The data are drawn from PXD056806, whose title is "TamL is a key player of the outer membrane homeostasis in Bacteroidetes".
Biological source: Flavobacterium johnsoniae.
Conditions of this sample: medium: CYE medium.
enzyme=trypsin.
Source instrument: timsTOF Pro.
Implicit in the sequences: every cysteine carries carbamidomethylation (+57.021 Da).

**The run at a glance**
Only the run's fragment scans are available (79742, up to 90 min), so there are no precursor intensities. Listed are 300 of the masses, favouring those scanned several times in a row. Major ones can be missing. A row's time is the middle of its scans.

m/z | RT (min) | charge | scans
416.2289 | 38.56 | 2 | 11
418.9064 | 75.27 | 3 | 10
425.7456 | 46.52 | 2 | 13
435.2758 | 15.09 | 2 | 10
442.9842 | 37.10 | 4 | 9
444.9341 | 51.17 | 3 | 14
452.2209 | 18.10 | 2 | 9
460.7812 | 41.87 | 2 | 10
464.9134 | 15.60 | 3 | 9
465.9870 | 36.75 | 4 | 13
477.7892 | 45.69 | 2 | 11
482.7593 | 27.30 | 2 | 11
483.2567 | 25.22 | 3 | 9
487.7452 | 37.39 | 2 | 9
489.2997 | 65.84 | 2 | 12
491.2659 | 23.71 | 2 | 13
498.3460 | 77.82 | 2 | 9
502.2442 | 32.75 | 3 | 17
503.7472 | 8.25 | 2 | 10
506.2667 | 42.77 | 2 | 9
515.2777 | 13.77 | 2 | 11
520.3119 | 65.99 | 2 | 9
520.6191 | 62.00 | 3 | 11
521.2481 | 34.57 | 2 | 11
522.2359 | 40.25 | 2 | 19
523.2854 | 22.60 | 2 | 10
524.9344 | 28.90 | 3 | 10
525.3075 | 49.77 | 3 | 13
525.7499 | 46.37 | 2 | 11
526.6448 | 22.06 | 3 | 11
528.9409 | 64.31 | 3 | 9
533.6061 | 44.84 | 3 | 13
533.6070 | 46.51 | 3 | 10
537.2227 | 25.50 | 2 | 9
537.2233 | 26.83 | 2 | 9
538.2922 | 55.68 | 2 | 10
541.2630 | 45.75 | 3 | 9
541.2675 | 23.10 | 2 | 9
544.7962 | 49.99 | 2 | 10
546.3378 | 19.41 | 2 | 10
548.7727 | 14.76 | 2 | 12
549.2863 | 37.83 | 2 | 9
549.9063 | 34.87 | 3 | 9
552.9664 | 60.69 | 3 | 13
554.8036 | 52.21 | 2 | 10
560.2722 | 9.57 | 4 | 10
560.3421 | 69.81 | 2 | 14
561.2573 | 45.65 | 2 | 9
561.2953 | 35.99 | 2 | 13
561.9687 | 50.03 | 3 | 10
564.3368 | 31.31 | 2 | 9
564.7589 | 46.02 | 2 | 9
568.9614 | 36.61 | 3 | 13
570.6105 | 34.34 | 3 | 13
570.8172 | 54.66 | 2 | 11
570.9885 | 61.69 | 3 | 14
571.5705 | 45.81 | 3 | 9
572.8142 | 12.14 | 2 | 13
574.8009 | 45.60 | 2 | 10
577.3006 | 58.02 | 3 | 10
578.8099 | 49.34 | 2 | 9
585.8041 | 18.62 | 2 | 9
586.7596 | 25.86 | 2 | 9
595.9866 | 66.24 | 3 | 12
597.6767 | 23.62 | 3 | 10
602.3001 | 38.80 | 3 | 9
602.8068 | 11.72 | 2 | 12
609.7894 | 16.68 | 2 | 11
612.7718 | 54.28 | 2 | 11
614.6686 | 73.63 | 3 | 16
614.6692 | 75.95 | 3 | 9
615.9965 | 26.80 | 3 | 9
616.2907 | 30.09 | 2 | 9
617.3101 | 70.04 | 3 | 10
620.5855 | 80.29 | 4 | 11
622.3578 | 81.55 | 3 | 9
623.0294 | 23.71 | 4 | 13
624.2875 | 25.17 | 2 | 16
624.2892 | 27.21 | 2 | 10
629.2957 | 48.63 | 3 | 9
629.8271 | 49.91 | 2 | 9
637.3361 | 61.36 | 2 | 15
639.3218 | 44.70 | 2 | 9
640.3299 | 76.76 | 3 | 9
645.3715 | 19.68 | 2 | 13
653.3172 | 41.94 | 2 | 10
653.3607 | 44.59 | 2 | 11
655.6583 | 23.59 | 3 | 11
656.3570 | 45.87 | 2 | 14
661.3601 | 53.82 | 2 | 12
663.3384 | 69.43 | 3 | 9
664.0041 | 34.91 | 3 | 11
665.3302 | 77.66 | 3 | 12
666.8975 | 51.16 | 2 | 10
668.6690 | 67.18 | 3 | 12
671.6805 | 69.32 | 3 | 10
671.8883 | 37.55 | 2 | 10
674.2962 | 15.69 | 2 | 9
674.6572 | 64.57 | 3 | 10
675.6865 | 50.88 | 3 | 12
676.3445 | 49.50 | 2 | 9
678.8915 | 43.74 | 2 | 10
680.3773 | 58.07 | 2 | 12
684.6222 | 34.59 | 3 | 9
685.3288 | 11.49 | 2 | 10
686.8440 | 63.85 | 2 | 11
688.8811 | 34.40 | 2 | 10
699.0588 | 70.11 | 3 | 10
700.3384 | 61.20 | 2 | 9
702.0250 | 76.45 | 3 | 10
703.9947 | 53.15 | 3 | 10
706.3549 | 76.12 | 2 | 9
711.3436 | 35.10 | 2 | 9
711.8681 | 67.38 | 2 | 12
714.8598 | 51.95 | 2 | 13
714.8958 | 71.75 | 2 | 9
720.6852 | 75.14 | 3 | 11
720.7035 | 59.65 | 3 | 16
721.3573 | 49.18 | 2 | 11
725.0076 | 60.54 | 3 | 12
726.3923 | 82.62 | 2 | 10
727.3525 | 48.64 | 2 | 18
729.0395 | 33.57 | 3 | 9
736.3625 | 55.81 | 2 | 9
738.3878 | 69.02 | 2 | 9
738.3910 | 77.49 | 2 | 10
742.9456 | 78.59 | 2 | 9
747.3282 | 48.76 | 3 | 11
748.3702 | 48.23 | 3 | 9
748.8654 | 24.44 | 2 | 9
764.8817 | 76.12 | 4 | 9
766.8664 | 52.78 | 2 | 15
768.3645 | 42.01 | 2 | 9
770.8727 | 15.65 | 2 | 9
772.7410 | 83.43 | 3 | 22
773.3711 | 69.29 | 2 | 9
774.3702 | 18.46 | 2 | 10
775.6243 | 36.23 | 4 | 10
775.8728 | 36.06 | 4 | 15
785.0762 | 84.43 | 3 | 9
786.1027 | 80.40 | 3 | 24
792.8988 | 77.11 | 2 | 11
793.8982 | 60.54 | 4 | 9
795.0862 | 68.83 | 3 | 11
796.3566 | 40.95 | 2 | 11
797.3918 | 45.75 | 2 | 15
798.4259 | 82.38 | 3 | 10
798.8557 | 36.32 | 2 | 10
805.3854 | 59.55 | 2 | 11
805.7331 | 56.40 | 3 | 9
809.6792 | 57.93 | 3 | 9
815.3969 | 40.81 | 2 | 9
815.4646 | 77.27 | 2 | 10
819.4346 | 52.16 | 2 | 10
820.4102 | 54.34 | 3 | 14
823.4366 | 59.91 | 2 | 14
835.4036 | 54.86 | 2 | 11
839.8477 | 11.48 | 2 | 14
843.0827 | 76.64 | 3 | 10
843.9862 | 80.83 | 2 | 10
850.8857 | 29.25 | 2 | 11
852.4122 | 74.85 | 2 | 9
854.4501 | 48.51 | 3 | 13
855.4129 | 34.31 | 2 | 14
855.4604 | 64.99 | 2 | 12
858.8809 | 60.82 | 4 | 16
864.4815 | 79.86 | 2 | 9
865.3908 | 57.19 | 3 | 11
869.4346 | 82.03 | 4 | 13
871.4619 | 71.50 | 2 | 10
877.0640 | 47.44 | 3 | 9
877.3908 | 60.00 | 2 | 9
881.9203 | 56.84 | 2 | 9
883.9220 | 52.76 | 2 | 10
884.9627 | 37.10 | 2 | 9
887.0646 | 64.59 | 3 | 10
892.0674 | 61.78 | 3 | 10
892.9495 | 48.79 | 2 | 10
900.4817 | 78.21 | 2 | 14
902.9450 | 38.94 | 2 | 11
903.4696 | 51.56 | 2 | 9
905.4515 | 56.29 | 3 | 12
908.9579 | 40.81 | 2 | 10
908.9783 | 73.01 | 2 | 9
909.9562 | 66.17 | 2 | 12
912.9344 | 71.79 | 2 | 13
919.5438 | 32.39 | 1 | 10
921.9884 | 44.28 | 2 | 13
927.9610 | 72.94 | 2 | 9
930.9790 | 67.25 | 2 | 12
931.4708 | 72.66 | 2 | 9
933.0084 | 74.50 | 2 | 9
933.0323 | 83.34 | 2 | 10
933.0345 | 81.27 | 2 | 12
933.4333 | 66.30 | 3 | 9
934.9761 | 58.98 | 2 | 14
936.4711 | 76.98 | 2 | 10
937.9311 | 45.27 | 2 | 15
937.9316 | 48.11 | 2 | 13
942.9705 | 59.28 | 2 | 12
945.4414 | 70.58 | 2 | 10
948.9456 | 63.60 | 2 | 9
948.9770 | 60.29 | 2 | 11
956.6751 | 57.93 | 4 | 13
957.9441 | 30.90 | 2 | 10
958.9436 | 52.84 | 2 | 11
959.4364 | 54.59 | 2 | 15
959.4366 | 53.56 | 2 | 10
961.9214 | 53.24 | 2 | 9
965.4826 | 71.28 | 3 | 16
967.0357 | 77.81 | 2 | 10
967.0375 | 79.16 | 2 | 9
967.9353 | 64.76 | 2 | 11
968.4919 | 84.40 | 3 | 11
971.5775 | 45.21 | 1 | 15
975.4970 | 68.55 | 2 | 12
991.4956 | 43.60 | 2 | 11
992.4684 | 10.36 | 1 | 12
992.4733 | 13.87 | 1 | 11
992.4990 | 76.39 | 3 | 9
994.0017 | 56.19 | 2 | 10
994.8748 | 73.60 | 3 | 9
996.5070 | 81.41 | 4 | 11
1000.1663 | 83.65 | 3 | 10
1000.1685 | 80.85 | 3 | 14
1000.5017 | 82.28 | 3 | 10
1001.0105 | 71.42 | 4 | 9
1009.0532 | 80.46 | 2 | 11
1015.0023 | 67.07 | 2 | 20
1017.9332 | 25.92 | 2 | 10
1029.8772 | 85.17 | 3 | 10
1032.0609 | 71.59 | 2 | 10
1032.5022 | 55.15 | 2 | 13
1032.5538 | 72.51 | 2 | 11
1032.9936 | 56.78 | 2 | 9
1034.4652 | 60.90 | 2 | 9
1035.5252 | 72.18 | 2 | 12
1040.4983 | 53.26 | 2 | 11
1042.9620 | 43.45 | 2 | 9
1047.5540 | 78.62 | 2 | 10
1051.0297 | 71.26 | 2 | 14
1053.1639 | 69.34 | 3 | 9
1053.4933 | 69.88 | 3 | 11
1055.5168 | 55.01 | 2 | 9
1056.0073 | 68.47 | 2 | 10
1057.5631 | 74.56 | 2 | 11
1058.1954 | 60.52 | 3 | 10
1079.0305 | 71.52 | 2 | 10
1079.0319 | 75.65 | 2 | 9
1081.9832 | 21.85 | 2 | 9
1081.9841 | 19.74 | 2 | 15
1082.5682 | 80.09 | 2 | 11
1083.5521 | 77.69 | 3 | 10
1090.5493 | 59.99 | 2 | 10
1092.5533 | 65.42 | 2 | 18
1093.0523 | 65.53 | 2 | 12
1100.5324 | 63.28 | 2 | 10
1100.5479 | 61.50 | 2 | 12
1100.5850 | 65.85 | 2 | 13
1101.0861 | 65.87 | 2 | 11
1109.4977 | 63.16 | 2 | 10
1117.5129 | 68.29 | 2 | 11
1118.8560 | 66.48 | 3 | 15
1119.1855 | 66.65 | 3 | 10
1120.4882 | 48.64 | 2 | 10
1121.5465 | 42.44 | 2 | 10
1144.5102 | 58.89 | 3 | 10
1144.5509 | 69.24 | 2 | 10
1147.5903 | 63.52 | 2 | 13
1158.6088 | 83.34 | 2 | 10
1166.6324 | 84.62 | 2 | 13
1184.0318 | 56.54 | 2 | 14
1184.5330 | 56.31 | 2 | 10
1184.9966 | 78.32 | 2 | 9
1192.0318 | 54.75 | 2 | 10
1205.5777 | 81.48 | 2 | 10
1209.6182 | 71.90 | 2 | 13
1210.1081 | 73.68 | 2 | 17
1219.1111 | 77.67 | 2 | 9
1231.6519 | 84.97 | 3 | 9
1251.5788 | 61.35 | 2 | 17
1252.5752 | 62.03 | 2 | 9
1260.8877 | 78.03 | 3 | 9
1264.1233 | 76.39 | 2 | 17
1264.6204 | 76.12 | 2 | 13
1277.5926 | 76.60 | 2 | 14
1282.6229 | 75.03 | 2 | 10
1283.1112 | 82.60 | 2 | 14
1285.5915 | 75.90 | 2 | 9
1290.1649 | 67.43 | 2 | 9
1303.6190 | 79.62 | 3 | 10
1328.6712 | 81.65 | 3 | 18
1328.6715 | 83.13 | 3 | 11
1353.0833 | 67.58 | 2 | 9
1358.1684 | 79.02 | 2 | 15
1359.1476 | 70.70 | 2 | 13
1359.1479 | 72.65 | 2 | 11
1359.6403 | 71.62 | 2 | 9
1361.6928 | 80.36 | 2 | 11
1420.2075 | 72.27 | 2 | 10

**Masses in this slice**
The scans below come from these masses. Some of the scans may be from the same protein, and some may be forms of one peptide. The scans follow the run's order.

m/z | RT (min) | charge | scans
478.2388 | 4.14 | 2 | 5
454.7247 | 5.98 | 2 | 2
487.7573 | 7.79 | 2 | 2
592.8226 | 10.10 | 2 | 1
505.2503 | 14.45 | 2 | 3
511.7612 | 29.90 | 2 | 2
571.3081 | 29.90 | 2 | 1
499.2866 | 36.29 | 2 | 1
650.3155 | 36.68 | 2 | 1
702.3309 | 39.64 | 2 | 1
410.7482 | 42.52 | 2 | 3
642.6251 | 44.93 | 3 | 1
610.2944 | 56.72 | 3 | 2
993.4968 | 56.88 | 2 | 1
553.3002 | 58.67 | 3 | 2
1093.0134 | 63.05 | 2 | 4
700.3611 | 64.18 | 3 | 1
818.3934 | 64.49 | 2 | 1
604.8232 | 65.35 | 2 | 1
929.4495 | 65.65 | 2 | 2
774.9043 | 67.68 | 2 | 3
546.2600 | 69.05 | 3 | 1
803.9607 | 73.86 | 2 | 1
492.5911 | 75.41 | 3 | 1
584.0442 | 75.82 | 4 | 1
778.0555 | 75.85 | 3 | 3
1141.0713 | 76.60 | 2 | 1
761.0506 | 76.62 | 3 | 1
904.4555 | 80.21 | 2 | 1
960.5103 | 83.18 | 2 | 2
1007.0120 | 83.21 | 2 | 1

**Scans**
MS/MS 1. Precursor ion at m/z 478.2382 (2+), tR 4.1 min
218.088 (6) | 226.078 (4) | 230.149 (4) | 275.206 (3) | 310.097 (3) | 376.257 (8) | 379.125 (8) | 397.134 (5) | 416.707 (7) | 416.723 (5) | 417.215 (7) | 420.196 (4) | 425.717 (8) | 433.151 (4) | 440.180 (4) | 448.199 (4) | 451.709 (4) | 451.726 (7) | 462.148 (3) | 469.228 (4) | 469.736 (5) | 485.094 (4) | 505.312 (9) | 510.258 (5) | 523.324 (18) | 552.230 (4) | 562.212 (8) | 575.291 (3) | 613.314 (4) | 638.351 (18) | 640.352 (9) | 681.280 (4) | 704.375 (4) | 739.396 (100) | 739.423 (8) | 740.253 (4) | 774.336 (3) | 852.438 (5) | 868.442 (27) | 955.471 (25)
Assignments: 275.206 is y2 +KK, 376.257 is y3 +T, 523.324 is y4 +F, 638.351 is y5 +D, 739.396 is y6 +T, 868.442 is y7 +E, 433.151 is b4, 681.280 is b6 +FT, 505.312 is y4-H2O, 425.717 is y7-H2O^2, 562.212 is b5-H2O, 469.228 is precursor-H2O^2, 469.736 is precursor-NH3^2, 955.471 is precursor, 230.149 is internal TK
Top candidate: SETDFTKK
Estimated confidence: near certain
Close rivals: none
Protein: T9SS C-terminal target domain-containing protein (Fjoh_3194, A5FF07)

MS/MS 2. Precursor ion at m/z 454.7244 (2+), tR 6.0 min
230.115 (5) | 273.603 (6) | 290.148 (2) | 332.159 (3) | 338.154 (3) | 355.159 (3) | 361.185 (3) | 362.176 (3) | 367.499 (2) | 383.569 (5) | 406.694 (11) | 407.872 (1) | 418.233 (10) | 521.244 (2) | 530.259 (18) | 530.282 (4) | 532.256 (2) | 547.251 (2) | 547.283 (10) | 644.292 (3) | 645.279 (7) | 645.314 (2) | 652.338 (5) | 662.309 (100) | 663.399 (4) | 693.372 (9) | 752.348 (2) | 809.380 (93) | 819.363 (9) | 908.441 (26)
Assignments: 290.148 is y2 +DR, 418.233 is y3 +K, 547.283 is y4 +E, 662.309 is y5 +D, 809.380 is y6 +F, 362.176 is b3 +VFD, 530.259 is y4-NH3, 644.292 is y5-H2O, 645.279 is y5-NH3, 908.441 is precursor
Top candidate: VFDEKDR
Estimated confidence: near certain
Close rivals: none
Protein: Scramblase (SAMN05444388_102618, A0A1M5JN72)

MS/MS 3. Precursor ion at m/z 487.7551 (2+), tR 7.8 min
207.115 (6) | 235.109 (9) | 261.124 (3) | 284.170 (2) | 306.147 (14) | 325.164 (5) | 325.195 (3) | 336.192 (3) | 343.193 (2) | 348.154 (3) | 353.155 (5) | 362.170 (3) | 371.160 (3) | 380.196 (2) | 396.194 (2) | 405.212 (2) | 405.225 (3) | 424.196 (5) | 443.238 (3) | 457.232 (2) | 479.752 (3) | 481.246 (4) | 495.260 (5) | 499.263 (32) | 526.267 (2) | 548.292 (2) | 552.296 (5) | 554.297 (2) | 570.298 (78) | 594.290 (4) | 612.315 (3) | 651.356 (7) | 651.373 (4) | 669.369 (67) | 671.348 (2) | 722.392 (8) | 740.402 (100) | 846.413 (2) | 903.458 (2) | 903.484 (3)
Assignments: 284.170 is y2 +HK, 499.263 is y5 +TGG, 570.298 is y6 +A, 669.369 is y7 +V, 740.402 is y8 +A, 903.458 is y9 +Y, 235.109 is b2 +AY, 306.147 is b3 +A, 405.212 is b4 +V, 481.246 is y5-H2O, 552.296 is y6-H2O, 651.356 is y7-H2O, 722.392 is y8-H2O, 443.238 is y9-H2O^2, 207.115 is a2, 353.155 is internal TGGH
Top candidate: AYAVATGGHK
Estimated confidence: near certain
Close rivals: none
Protein: Ketol-acid reductoisomerase (NADP(+)) (ilvC, A5FFY3)

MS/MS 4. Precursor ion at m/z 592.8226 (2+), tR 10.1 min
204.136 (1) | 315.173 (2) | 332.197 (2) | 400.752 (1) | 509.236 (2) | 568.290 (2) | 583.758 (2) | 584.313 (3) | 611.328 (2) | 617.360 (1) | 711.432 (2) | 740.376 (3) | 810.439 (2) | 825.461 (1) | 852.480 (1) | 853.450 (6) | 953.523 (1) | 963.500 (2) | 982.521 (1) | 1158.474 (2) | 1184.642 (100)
Assignments: 204.136 is y2 +GK, 332.197 is y3 +Q, 617.360 is y6 +ATL, 568.290 is b5, 740.376 is b7 +AT, 853.450 is b8 +L, 315.173 is y3-NH3, 963.500 is b9-H2O, 825.461 is a8, 584.313 is precursor-NH3^2, 1184.642 is precursor
Top candidate: NERPAATLQGK
Estimated confidence: very likely
Close rivals: none
Protein: Scramblase (SAMN05444388_102618, A0A1M5JN72)

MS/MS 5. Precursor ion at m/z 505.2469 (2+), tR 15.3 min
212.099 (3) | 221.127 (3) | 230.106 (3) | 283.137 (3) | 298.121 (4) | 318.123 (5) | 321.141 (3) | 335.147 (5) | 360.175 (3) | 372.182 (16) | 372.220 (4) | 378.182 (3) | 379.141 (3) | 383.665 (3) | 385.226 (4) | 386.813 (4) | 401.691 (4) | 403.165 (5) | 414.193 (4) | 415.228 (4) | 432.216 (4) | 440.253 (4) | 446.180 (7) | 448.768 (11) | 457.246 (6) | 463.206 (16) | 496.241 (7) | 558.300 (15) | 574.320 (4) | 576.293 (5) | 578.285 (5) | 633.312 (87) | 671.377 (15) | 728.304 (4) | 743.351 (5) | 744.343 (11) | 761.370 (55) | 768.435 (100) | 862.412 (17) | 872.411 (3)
Assignments: 335.147 is y2 +CR, 463.206 is y3 +Q, 576.293 is y4 +I, 633.312 is y5 +G, 761.370 is y6 +Q, 862.412 is y7 +T, 318.123 is y2-NH3, 446.180 is y3-NH3, 744.343 is y6-NH3, 221.127 is a2, 496.241 is precursor-H2O^2
Top candidate: FTQGIQCR
Estimated confidence: near certain
Close rivals: none
Protein: T9SS C-terminal target domain-containing protein (Fjoh_3194, A5FF07)

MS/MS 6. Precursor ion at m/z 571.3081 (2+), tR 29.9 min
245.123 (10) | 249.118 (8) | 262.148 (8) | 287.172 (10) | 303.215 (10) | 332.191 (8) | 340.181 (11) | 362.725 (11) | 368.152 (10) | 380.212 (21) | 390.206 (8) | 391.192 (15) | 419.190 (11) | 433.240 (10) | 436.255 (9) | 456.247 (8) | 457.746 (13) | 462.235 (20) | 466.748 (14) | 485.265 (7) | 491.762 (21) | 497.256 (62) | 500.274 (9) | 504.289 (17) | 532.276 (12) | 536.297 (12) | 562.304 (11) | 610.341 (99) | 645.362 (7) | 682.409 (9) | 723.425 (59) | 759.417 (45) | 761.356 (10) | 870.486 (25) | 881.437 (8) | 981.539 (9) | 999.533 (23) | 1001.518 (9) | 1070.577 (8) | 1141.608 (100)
Assignments: 497.256 is y4, 610.341 is y5 +I, 723.425 is y6 +I, 870.486 is y7 +F, 999.533 is y8 +E, 500.274 is y8^2, 1070.577 is y9 +A, 419.190 is b4, 532.276 is b5 +I, 645.362 is b6 +I, 981.539 is y8-H2O, 491.762 is y8-NH3^2, 562.304 is precursor-H2O^2, 1141.608 is precursor
Top candidate: AAEFIIAHNR
Estimated confidence: near certain
Close rivals: none
Protein: Exodeoxyribonuclease 7 large subunit (Fjoh_3775, A5FDD2)

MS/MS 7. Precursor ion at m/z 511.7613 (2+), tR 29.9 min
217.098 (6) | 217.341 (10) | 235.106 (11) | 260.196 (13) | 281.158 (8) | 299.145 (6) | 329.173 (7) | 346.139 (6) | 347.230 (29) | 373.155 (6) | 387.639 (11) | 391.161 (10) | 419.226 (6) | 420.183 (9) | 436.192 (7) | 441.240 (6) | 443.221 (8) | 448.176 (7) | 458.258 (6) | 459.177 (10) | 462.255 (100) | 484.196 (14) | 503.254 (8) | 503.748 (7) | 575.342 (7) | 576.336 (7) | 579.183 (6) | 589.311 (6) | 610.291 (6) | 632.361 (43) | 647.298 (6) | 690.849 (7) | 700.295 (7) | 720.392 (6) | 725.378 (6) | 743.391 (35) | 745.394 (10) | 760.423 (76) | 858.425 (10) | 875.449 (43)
Assignments: no assignments
Top candidate: unknown

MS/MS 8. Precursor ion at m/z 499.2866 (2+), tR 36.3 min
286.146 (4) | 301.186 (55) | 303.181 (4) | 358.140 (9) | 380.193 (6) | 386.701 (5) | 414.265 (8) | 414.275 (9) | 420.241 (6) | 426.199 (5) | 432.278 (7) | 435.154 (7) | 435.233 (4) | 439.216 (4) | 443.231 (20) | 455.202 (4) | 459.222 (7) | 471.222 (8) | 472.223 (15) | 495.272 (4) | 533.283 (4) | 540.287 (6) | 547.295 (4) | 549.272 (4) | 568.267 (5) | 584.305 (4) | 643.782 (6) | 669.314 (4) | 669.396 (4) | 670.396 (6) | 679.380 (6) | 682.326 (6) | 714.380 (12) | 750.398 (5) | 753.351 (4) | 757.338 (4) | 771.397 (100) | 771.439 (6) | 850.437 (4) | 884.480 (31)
Assignments: 301.186 is y3 +PGK, 414.275 is y4 +L, 714.380 is y7 +GDQ, 771.397 is y8 +G, 884.480 is y9 +L, 584.305 is b6, 679.380 is b7-H2O
Top candidate: LLGGDQLPGK
Estimated confidence: near certain
Close rivals: none
Protein: RagB/SusD domain protein (Fjoh_4950, A5FA21)

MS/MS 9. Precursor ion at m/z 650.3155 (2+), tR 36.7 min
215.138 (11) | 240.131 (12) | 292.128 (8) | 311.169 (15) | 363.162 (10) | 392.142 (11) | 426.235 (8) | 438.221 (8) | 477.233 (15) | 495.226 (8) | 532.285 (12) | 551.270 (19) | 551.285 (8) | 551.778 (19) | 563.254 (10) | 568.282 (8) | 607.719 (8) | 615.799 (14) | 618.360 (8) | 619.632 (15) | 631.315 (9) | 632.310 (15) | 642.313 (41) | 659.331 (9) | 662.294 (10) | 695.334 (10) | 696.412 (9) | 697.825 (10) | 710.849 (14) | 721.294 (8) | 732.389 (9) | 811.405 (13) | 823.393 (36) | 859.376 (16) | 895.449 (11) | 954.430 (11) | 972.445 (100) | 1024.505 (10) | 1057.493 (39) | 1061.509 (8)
Assignments: 695.334 is y6, 1057.493 is y10, 477.233 is b4, 823.393 is b8, 215.138 is a2
Top candidate: IEYAGAAFNSEK
Estimated confidence: very likely
Close rivals: none
Protein: Hypothetical lipoprotein (Fjoh_0546, A5FMJ3)

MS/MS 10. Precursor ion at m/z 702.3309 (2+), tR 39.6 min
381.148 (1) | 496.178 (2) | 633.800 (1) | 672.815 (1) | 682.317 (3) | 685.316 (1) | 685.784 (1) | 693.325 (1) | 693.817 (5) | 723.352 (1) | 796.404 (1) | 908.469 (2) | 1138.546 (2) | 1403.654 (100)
Assignments: 682.317 is y6, 908.469 is y8 +II, 1138.546 is y10 +DD, 633.800 is y11^2 +Q, 381.148 is b3 +HQD, 496.178 is b4 +D, 693.325 is precursor-H2O^2, 693.817 is precursor-NH3^2, 1403.654 is precursor
Top candidate: HQDDIISGEFSR
Estimated confidence: very likely
Close rivals: none
Protein: Ketol-acid reductoisomerase (NADP(+)) (ilvC, A5FFY3)

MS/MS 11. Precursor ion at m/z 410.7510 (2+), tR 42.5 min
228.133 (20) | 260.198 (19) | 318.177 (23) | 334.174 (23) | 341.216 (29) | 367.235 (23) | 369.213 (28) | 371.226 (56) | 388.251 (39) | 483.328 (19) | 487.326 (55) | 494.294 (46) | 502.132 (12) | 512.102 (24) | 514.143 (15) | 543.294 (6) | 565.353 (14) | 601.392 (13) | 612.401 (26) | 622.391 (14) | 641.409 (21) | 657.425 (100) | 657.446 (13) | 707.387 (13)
Assignments: 260.198 is y2 +IK, 388.251 is y3 +Q, 487.326 is y4 +V, 657.425 is y6 +GL, 334.174 is b3 +YGL, 371.226 is y3-NH3, 543.294 is b5-H2O, 228.133 is internal VQ, 341.216 is internal LVQ
Top candidate: YGLVQIK
Estimated confidence: very likely
Close rivals: none
Protein: MscS Mechanosensitive ion channel (Fjoh_2049, A5FI89)

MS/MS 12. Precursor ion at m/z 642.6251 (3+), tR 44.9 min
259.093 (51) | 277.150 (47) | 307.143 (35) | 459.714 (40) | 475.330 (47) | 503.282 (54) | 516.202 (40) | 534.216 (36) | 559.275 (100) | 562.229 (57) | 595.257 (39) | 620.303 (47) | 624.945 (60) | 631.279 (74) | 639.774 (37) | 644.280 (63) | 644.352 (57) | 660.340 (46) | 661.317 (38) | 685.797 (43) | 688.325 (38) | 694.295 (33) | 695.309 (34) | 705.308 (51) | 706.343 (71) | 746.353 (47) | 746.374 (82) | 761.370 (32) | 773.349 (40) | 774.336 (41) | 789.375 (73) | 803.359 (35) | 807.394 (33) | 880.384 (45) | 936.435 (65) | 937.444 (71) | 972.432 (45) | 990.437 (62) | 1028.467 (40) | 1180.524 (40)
Assignments: 503.282 is y4, 746.374 is y6 +NE, 990.437 is y8 +ED, 559.275 is b5, 706.343 is b6 +F, 807.394 is b7 +T, 936.435 is b8 +E, 972.432 is y8-H2O, 688.325 is b6-H2O, 789.375 is b7-H2O, 459.714 is b8-H2O^2, 937.444 is b8 13C
Top candidate: SKDDIFTEEDNELNEK
Estimated confidence: very likely
Close rivals: none
Protein: OstA-like protein (SAMN05444388_105340, A0A1M7BB71)

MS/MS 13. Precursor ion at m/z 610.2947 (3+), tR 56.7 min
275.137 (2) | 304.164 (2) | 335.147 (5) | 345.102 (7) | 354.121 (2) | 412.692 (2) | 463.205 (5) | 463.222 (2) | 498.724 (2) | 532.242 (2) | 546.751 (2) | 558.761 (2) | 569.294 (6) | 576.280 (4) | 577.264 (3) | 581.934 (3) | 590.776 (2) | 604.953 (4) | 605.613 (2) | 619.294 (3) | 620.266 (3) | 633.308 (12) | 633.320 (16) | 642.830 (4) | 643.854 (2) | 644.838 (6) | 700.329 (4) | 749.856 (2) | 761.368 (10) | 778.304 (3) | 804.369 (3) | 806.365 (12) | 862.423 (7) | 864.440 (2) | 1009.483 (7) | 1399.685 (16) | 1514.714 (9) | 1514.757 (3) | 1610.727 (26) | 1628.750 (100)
Against scan 5, this peptide measures about 819.38 Da heavier. The peaks in common include that scan's y2, y3, y5, y6 and y7.
Assignments: 335.147 is y2 +CR, 463.205 is y3 +Q, 633.308 is y5 +GI, 761.368 is y6 +Q, 862.423 is y7 +T, 1009.483 is y8 +F, 569.294 is y9^2 +K, 642.830 is y10^2 +F, 1399.685 is y11 +D, 700.329 is y11^2, 1514.714 is y12 +D, 1628.750 is y13 +N, 1610.727 is y13-H2O, 806.365 is y13-NH3^2, 345.102 is internal NDD
Top candidate: SINDDFKFTQGIQCR
Estimated confidence: near certain
Close rivals: none
Protein: T9SS C-terminal target domain-containing protein (Fjoh_3194, A5FF07)

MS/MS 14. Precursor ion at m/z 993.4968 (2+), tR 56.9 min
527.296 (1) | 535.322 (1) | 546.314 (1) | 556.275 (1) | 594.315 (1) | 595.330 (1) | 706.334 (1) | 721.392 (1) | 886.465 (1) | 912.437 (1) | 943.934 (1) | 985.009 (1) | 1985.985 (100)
Assignments: 721.392 is b7, 1985.985 is precursor
Top candidate: KSTFVSATNITMLNDSEK
Estimated confidence: toss-up
Close rivals: none
Protein: T9SS C-terminal target domain-containing protein (Fjoh_3194, A5FF07), if the peptide is right

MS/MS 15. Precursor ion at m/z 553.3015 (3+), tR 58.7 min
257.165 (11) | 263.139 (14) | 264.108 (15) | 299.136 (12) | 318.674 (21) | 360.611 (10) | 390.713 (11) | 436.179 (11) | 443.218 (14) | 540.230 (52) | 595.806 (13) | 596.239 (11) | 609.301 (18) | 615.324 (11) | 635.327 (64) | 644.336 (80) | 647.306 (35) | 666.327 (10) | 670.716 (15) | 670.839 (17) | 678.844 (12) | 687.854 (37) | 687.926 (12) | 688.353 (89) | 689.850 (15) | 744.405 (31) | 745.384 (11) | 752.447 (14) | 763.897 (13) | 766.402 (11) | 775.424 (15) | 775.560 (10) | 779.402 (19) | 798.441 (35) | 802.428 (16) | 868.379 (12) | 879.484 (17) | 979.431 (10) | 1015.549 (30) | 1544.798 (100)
Assignments: 540.230 is y4, 766.402 is y6 +II, 879.484 is y7 +I, 595.806 is y10^2 +SSH, 644.336 is y11^2 +P, 687.854 is y12^2 +S, 744.405 is y13^2 +I, 1544.798 is y14 +G, 779.402 is b8, 635.327 is y11-H2O^2, 678.844 is y12-H2O^2, 763.897 is y14-H2O^2
Top candidate: LGISPSSHIIIYDDK
Estimated confidence: near certain
Close rivals: none
Protein: Rhodanese domain protein (Fjoh_2623, A5FGL9)

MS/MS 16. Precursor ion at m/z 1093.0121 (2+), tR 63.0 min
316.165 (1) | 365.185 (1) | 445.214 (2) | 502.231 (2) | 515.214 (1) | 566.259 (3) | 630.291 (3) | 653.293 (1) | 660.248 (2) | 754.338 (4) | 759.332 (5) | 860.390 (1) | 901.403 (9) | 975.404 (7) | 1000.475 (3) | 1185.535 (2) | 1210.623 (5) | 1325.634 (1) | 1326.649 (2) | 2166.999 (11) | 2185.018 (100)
Assignments: 365.185 is y3 +SMK, 566.259 is y5 +NS, 653.293 is y6 +S, 754.338 is y7 +T, 901.403 is y8 +F, 1000.475 is y9 +V, 1210.623 is y11 +PI, 1325.634 is y12 +D, 316.165 is b3 +IMA, 445.214 is b4 +E, 502.231 is b5 +G, 630.291 is b6 +Q, 759.332 is b7 +E, 860.390 is b8 +T, 975.404 is b9 +D, 1185.535 is b11 +PI, 2185.018 is precursor
Top candidate: IMAEGQETDPIVFTSNSSMK
Estimated confidence: near certain
Close rivals: none
Protein: T9SS C-terminal target domain-containing protein (Fjoh_3194, A5FF07)

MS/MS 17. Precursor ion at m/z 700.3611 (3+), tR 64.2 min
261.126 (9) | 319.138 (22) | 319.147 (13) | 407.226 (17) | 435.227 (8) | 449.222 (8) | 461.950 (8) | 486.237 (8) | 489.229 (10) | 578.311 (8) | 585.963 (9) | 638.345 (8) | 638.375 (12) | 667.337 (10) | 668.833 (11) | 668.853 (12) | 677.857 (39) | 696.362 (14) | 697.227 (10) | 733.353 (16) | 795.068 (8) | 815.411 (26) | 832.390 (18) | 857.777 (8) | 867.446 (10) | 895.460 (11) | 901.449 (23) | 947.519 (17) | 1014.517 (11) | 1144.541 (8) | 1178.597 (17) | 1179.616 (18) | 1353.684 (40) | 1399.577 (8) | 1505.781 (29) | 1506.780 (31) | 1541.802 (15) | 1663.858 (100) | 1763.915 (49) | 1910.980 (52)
Assignments: 1178.597 is y10, 1506.780 is y13 +TNI, 1763.915 is y16 +VSA, 1910.980 is y17 +F, 435.227 is b4, 407.226 is a4
Top candidate: STFVSATNITMLNDSEKIK
Estimated confidence: very likely
Close rivals: none
Protein: T9SS C-terminal target domain-containing protein (Fjoh_3194, A5FF07)
Further peaks fit a co-eluting peptide: LDKDNFVKNEQLPIEFNDAHAALR/4 at m/z 700.11, with 638.375 is y6, 733.353 is b6, 867.446 is y8, 1353.684 is y12

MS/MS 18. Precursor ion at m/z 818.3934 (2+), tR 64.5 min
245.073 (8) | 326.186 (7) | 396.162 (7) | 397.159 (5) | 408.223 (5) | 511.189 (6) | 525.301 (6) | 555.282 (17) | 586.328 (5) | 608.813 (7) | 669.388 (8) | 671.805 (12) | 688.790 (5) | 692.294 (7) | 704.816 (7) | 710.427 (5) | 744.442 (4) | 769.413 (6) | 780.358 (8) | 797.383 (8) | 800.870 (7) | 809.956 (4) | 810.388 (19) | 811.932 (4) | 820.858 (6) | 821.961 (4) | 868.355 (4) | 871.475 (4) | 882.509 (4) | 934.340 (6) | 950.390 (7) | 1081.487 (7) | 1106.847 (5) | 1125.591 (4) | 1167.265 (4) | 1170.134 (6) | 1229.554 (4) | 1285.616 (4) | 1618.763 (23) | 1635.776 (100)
Assignments: 408.223 is y3 +NFK, 769.413 is y6 +TLF, 882.509 is y7 +L, 1125.591 is y9 +EN, 396.162 is b4, 511.189 is b5 +D, 1081.487 is b10, 671.805 is b12^2 +FN, 950.390 is b9-H2O, 1635.776 is precursor
Top candidate: SNGHDENLTLFNFK
Estimated confidence: near certain
Close rivals: none
Protein: MscS Mechanosensitive ion channel (Fjoh_2049, A5FI89)

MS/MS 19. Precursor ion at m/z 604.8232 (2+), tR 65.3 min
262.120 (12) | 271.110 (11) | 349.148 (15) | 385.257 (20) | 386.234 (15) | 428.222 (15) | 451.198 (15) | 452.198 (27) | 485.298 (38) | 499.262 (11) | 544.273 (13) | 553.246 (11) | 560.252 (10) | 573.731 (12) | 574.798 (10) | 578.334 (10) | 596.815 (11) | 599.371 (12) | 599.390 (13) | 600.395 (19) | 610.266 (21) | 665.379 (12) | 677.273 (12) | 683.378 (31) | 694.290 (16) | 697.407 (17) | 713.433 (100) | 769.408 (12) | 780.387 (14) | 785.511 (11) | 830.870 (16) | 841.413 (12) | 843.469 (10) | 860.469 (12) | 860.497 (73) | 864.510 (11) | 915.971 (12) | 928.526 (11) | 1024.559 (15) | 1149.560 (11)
Assignments: 385.257 is y3 +PLR, 599.390 is y5 +TL, 713.433 is y6 +N, 860.497 is y7 +F, 349.148 is b3 +ANY, 610.266 is b5 +FN, 843.469 is y7-NH3, 694.290 is b6-NH3
Top candidate: ANYFNTLPLR
Estimated confidence: very likely
Close rivals: none
Protein: Ketol-acid reductoisomerase (NADP(+)) (ilvC, A5FFY3)

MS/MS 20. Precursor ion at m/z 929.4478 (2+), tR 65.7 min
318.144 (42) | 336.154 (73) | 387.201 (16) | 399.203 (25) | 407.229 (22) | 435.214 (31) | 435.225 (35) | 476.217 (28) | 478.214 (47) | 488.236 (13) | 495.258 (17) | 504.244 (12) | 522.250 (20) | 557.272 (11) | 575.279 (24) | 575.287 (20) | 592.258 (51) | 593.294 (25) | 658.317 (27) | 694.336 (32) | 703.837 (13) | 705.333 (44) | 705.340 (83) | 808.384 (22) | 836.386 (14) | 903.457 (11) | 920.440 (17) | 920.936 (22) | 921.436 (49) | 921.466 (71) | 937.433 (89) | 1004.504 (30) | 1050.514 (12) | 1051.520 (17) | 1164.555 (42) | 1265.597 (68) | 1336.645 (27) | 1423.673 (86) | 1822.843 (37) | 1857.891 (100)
Compared with scan 17, this peptide measures about 241.18 Da lighter. Recurring here: that scan's b4. Shifted by that mass: that scan's y10 to 937.433 (y8 here), y13 to 1265.597 (y11 here).
Assignments: 478.214 is y4, 592.258 is y5 +N, 705.340 is y6 +L, 836.386 is y7 +M, 937.433 is y8 +T, 1050.514 is y9 +I, 1164.555 is y10 +N, 1265.597 is y11 +T, 1336.645 is y12 +A, 1423.673 is y13 +S, 336.154 is b3 +STF, 435.225 is b4 +V, 522.250 is b5 +S, 593.294 is b6 +A, 694.336 is b7 +T, 808.384 is b8 +N, 921.466 is b9 +I, 703.837 is y13-NH3^2, 318.144 is b3-H2O, 504.244 is b5-H2O, 575.279 is b6-H2O, 903.457 is b9-H2O, 1004.504 is b10-H2O, 407.229 is a4, 920.440 is precursor-H2O^2, 920.936 is precursor-NH3^2, 1857.891 is precursor
Top candidate: STFVSATNITMLNDSEK
Estimated confidence: near certain
Close rivals: none
Protein: T9SS C-terminal target domain-containing protein (Fjoh_3194, A5FF07)

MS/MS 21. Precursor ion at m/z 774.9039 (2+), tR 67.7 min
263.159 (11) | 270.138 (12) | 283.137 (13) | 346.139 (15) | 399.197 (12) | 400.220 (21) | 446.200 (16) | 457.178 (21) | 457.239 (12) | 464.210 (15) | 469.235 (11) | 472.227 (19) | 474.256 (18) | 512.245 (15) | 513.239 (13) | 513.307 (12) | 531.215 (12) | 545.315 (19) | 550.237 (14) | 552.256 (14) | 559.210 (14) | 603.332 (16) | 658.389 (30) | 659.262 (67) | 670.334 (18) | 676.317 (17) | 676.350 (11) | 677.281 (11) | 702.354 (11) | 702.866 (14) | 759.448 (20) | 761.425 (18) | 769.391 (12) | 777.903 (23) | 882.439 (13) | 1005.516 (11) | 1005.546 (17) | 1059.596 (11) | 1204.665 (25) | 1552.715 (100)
Assignments: 545.315 is y6, 658.389 is y7 +I, 759.448 is y8 +T, 1204.665 is y12, 677.281 is b7, 400.220 is y4-NH3, 457.239 is y5-NH3, 702.354 is y14-NH3^2
Top candidate: GADTFNALTIAGVGNK
Estimated confidence: very likely
Close rivals: none
Protein: T9SS C-terminal target domain-containing protein (Fjoh_3194, A5FF07)

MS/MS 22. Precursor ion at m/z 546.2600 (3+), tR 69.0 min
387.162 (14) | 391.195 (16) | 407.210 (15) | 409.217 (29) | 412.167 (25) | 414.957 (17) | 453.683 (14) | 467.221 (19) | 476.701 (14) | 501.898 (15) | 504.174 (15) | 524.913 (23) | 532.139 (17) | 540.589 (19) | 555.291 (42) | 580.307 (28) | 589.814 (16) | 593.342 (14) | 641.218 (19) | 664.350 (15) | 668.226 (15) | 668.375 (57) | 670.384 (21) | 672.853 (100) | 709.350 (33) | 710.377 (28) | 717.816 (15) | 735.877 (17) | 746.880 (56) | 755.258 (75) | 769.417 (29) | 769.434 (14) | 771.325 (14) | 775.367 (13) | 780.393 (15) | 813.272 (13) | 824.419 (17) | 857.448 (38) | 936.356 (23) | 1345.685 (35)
Assignments: 555.291 is y4, 668.375 is y5 +L, 769.417 is y6 +T, 775.367 is y13^2, 641.218 is b6, 755.258 is b7 +N, 391.195 is y3-NH3
Top candidate: SN[Deamidated]GHDENLTLFNFK
Estimated confidence: very likely
Close rivals: none
Protein: MscS Mechanosensitive ion channel (Fjoh_2049, A5FI89)

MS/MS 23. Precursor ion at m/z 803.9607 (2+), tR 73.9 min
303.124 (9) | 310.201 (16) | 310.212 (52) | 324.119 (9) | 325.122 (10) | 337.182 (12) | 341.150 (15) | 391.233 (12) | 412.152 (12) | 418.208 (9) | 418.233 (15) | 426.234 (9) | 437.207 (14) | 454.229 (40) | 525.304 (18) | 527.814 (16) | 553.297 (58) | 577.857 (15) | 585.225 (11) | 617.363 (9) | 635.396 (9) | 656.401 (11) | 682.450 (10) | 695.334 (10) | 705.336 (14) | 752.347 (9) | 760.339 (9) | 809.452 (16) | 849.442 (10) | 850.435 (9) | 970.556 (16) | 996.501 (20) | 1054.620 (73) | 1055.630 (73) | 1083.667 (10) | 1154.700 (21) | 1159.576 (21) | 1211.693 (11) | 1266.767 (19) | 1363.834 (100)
Assignments: 617.363 is y6, 1054.620 is y11, 527.814 is y11^2, 1266.767 is y13 +LV, 1363.834 is y14 +P, 341.150 is b3 +NEP, 454.229 is b4 +L, 553.297 is b5 +V, 324.119 is b3-NH3, 437.207 is b4-NH3, 426.234 is a4, 525.304 is a5, 310.212 is internal PLV, 1055.630 is y11 13C
Top candidate: NEPLVPGAVLLSGNVK
Estimated confidence: very likely
Close rivals: none
Protein: OstA-like protein (SAMN05444388_105340, A0A1M7BB71)

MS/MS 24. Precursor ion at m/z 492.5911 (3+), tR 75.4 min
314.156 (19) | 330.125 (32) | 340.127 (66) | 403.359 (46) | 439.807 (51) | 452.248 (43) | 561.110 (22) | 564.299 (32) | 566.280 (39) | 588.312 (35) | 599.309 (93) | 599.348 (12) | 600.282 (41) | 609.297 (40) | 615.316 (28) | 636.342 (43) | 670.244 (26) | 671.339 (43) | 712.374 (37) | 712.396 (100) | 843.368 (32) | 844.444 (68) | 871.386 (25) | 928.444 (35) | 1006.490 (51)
Assignments: 599.309 is y5, 712.396 is y6 +L, 1006.490 is y8 +YM, 452.248 is b4-H2O, 615.316 is b5-H2O, 600.282 is b10-NH3^2, 340.127 is internal SHD
Top candidate: QDLIYMLSHDLK
Estimated confidence: very likely
Close rivals: none
Protein: histidine kinase (SAMN05444388_105247, A0A1M5P5Y4)

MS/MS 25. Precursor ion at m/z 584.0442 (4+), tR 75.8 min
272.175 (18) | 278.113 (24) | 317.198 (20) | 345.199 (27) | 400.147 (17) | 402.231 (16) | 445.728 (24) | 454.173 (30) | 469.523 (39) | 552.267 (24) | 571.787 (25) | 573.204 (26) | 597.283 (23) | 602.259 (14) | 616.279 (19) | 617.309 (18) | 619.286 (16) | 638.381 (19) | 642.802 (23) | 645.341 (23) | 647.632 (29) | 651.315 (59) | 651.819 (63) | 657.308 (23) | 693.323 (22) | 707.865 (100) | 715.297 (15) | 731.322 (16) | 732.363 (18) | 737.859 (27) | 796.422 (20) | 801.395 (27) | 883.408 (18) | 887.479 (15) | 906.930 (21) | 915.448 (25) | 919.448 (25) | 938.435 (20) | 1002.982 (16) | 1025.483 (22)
Assignments: no assignments
Top candidate: unidentified

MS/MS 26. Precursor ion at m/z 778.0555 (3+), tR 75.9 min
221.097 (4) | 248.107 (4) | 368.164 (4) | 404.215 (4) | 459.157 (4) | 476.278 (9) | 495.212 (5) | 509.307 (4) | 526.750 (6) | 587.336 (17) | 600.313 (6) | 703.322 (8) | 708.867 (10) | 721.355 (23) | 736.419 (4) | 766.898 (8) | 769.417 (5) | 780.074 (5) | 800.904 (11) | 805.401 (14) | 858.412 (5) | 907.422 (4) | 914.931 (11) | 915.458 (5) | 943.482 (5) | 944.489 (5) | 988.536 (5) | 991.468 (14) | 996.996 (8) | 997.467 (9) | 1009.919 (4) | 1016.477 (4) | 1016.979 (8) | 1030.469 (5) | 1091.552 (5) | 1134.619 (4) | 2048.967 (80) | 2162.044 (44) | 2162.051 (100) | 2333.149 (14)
Assignments: 800.904 is y12^2, 914.931 is y14^2 +NN, 2162.044 is y17 +IGY, 721.355 is y17^3, 2048.967 is b17, 600.313 is b6-H2O, 1016.477 is b17-NH3^2, 1016.979 is b17-NH3^2 13C
Top candidate: GIIGYNNWLDNWTEFKPHK
Estimated confidence: toss-up
Close rivals: none
Protein: T9SS C-terminal target domain-containing protein (Fjoh_3194, A5FF07), if the peptide is right

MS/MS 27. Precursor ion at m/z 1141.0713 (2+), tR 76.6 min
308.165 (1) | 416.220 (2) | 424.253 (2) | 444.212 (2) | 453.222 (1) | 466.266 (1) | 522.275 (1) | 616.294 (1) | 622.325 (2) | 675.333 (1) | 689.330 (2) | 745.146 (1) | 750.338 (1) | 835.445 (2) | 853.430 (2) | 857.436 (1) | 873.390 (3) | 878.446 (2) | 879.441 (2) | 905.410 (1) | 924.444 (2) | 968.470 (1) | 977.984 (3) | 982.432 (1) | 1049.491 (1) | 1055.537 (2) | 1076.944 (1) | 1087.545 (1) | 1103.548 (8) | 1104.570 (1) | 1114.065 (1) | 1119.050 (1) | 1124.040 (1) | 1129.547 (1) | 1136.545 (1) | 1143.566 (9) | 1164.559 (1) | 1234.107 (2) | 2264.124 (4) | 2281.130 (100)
Assignments: 453.222 is y3 +FMR, 616.294 is y4 +Y, 873.390 is y7 +GEA, 1087.545 is y9 +TI, 424.253 is b5, 853.430 is b9, 968.470 is y8-H2O, 622.325 is b7-NH3, 835.445 is b9-H2O, 2281.130 is precursor
Top candidate: VGPAVSQDVLNNTIGEAYFMR
Estimated confidence: very likely
Close rivals: none
Protein: RagB/SusD domain protein (Fjoh_4950, A5FA21)

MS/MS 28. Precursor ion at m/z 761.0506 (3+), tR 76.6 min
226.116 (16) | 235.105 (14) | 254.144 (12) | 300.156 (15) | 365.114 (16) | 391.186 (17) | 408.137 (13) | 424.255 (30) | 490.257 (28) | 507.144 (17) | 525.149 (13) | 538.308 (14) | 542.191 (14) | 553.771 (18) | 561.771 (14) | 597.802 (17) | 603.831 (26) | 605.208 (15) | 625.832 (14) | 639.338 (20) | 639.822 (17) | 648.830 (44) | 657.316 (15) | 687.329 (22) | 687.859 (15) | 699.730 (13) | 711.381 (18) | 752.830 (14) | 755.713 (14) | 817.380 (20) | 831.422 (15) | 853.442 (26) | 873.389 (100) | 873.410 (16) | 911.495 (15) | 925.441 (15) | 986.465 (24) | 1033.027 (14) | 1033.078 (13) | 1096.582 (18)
The same neutral mass as scan 27, in a different charge state and at about the same time. Shared peaks include scan 27's b5, b9 and y7.
Assignments: 687.329 is y5, 873.389 is y7 +GE, 986.465 is y8 +I, 424.255 is b5, 639.338 is b7 +SQ, 853.442 is b9 +DV, 226.116 is internal GPA, 300.156 is internal IGE
Top candidate: VGPAVSQDVLNNTIGEAYFMR
Estimated confidence: very likely
Close rivals: none
Protein: RagB/SusD domain protein (Fjoh_4950, A5FA21)

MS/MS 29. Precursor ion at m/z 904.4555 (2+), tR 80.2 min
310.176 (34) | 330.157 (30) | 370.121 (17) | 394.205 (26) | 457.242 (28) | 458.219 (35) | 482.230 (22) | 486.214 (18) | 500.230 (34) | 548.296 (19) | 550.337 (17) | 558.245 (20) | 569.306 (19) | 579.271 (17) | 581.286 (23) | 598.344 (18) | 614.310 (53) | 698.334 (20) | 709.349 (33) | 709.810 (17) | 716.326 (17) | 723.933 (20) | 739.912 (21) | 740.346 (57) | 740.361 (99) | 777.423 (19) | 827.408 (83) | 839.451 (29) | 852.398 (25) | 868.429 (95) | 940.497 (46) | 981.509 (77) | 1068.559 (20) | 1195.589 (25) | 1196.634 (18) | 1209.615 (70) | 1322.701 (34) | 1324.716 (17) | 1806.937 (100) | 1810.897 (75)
Assignments: 310.176 is y2 +YK, 457.242 is y3 +F, 740.361 is y6 +PDA, 868.429 is y7 +Q, 981.509 is y8 +L, 1209.615 is y10 +DI, 1322.701 is y11 +I, 486.214 is b5, 827.408 is b8 +IDI, 940.497 is b9 +L, 1068.559 is b10 +Q, 581.286 is b6-H2O
Top candidate: GVDDVIDILQPDAFYK
Estimated confidence: very likely
Close rivals: none
Protein: Replicative DNA helicase (SAMN05444388_10320, A0A1M7E2D5)

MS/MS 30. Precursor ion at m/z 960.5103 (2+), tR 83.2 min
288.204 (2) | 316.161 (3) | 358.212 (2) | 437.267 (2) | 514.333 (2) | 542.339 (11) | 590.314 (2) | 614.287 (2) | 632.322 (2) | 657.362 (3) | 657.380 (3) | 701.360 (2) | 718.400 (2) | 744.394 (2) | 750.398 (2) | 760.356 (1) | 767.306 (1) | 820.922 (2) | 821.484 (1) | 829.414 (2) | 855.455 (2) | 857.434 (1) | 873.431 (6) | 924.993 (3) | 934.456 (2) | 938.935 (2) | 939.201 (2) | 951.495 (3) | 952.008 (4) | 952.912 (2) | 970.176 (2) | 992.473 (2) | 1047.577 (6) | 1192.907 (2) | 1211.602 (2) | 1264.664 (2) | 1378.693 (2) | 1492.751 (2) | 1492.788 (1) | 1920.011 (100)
Assignments: 288.204 is y2 +LR, 1047.577 is y9, 632.322 is y11^2 +DT, 1378.693 is y12 +D, 924.993 is y16^2, 542.339 is b5, 657.362 is b6 +D, 873.431 is b8 +DT, 951.495 is precursor-H2O^2, 952.008 is precursor-NH3^2, 1920.011 is precursor, 358.212 is internal PLF
Top candidate: APLFIDDTPSLSIFDLR
Estimated confidence: very likely
Close rivals: none
Protein: Replicative DNA helicase (SAMN05444388_10320, A0A1M7E2D5)

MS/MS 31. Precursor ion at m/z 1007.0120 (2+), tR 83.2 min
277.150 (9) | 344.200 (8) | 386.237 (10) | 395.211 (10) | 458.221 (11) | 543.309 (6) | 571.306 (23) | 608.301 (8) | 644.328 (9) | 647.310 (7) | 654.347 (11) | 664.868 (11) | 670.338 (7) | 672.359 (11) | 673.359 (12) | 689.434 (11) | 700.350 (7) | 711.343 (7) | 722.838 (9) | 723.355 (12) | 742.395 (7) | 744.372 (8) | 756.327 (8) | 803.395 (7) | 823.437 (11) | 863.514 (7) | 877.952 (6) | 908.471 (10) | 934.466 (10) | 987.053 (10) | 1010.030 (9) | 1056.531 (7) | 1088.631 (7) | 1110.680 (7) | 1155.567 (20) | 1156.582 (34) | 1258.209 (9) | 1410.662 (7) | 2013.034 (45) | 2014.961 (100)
Assignments: 1155.567 is y9, 458.221 is b5, 571.306 is b6 +L, 672.359 is b7 +T, 934.466 is y16-NH3^2, 654.347 is b7-H2O
Top candidate: AGLTDLTSVTFDDIFLER
Estimated confidence: toss-up
Close rivals: none
Protein: RagB/SusD domain protein (Fjoh_4950, A5FA21), if the peptide is right

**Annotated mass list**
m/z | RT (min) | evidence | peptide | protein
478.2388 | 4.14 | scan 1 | SETDFTKK | T9SS C-terminal target domain-containing protein (A5FF07)
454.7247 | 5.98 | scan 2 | VFDEKDR | Scramblase (A0A1M5JN72)
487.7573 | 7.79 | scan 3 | AYAVATGGHK | ilvC
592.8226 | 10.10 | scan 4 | NERPAATLQGK | Scramblase (A0A1M5JN72)
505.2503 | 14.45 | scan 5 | FTQGIQCR | T9SS C-terminal target domain-containing protein (A5FF07)
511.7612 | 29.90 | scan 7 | unassigned | -
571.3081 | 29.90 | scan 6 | AAEFIIAHNR | Exodeoxyribonuclease 7 large subunit (A5FDD2)
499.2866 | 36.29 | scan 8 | LLGGDQLPGK | RagB/SusD domain protein (A5FA21)
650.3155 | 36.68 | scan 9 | IEYAGAAFNSEK | Hypothetical lipoprotein (A5FMJ3)
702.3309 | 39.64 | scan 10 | HQDDIISGEFSR | ilvC
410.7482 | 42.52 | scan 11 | YGLVQIK | MscS Mechanosensitive ion channel (A5FI89)
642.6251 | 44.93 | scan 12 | SKDDIFTEEDNELNEK | OstA-like protein (A0A1M7BB71)
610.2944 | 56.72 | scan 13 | SINDDFKFTQGIQCR | T9SS C-terminal target domain-containing protein (A5FF07)
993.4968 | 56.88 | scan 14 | KSTFVSATNITMLNDSEK (uncertain) | T9SS C-terminal target domain-containing protein (A5FF07), if the peptide is right
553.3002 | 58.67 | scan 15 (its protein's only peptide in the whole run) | LGISPSSHIIIYDDK | Rhodanese domain protein (A5FGL9) (rests on one peptide)
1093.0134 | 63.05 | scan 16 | IMAEGQETDPIVFTSNSSMK | T9SS C-terminal target domain-containing protein (A5FF07)
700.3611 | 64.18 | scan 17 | STFVSATNITMLNDSEKIK | T9SS C-terminal target domain-containing protein (A5FF07)
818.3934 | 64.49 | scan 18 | SNGHDENLTLFNFK | MscS Mechanosensitive ion channel (A5FI89)
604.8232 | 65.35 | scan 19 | ANYFNTLPLR | ilvC
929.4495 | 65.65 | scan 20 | STFVSATNITMLNDSEK | T9SS C-terminal target domain-containing protein (A5FF07)
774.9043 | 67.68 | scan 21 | GADTFNALTIAGVGNK | T9SS C-terminal target domain-containing protein (A5FF07)
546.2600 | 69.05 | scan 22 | SN[Deamidated]GHDENLTLFNFK | MscS Mechanosensitive ion channel (A5FI89)
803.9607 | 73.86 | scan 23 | NEPLVPGAVLLSGNVK | OstA-like protein (A0A1M7BB71)
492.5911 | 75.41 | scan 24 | QDLIYMLSHDLK | histidine kinase (A0A1M5P5Y4)
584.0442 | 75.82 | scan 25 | unassigned | -
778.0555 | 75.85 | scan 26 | GIIGYNNWLDNWTEFKPHK (uncertain) | T9SS C-terminal target domain-containing protein (A5FF07), if the peptide is right
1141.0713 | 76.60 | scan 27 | VGPAVSQDVLNNTIGEAYFMR | RagB/SusD domain protein (A5FA21)
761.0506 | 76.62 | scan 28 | VGPAVSQDVLNNTIGEAYFMR | RagB/SusD domain protein (A5FA21)
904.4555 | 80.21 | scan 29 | GVDDVIDILQPDAFYK | Replicative DNA helicase (A0A1M7E2D5)
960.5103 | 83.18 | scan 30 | APLFIDDTPSLSIFDLR | Replicative DNA helicase (A0A1M7E2D5)
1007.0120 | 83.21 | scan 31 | AGLTDLTSVTFDDIFLER (uncertain) | RagB/SusD domain protein (A5FA21), if the peptide is right

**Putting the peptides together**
- Scans 1, 5, 13, 16, 17, 20 and 21: 7 peptides of T9SS C-terminal target domain-containing protein (Fjoh_3194, A5FF07). These scans cover residues 108-127, 189-204, 237-251 and 282-308 of its 429 residues. Scans 14 and 26 may belong here too.
- Scans 2 and 4: 2 peptides of Scramblase (SAMN05444388_102618, A0A1M5JN72). These scans cover residues 90-96 and 118-128 of its 195 residues.
- Scans 3, 10 and 19: 3 peptides of Ketol-acid reductoisomerase (NADP(+)) (ilvC, A5FFY3). These scans cover residues 2-11, 193-202 and 303-314 of its 489 residues.
- Scans 8, 27 and 28: 2 peptides of RagB/SusD domain protein (Fjoh_4950, A5FA21). These scans cover residues 127-147 and 251-260 of its 532 residues. Scan 31 may belong here too.
- Scans 11, 18 and 22: 2 peptides of MscS Mechanosensitive ion channel (Fjoh_2049, A5FI89). These scans cover residues 287-300 and 394-400 of its 783 residues.
- Scans 12 and 23: 2 peptides of OstA-like protein (SAMN05444388_105340, A0A1M7BB71). These scans cover residues 45-60 and 502-517 of its 559 residues.
- Scans 29 and 30: 2 peptides of Replicative DNA helicase (SAMN05444388_10320, A0A1M7E2D5). These scans cover residues 46-61 and 301-317 of its 514 residues.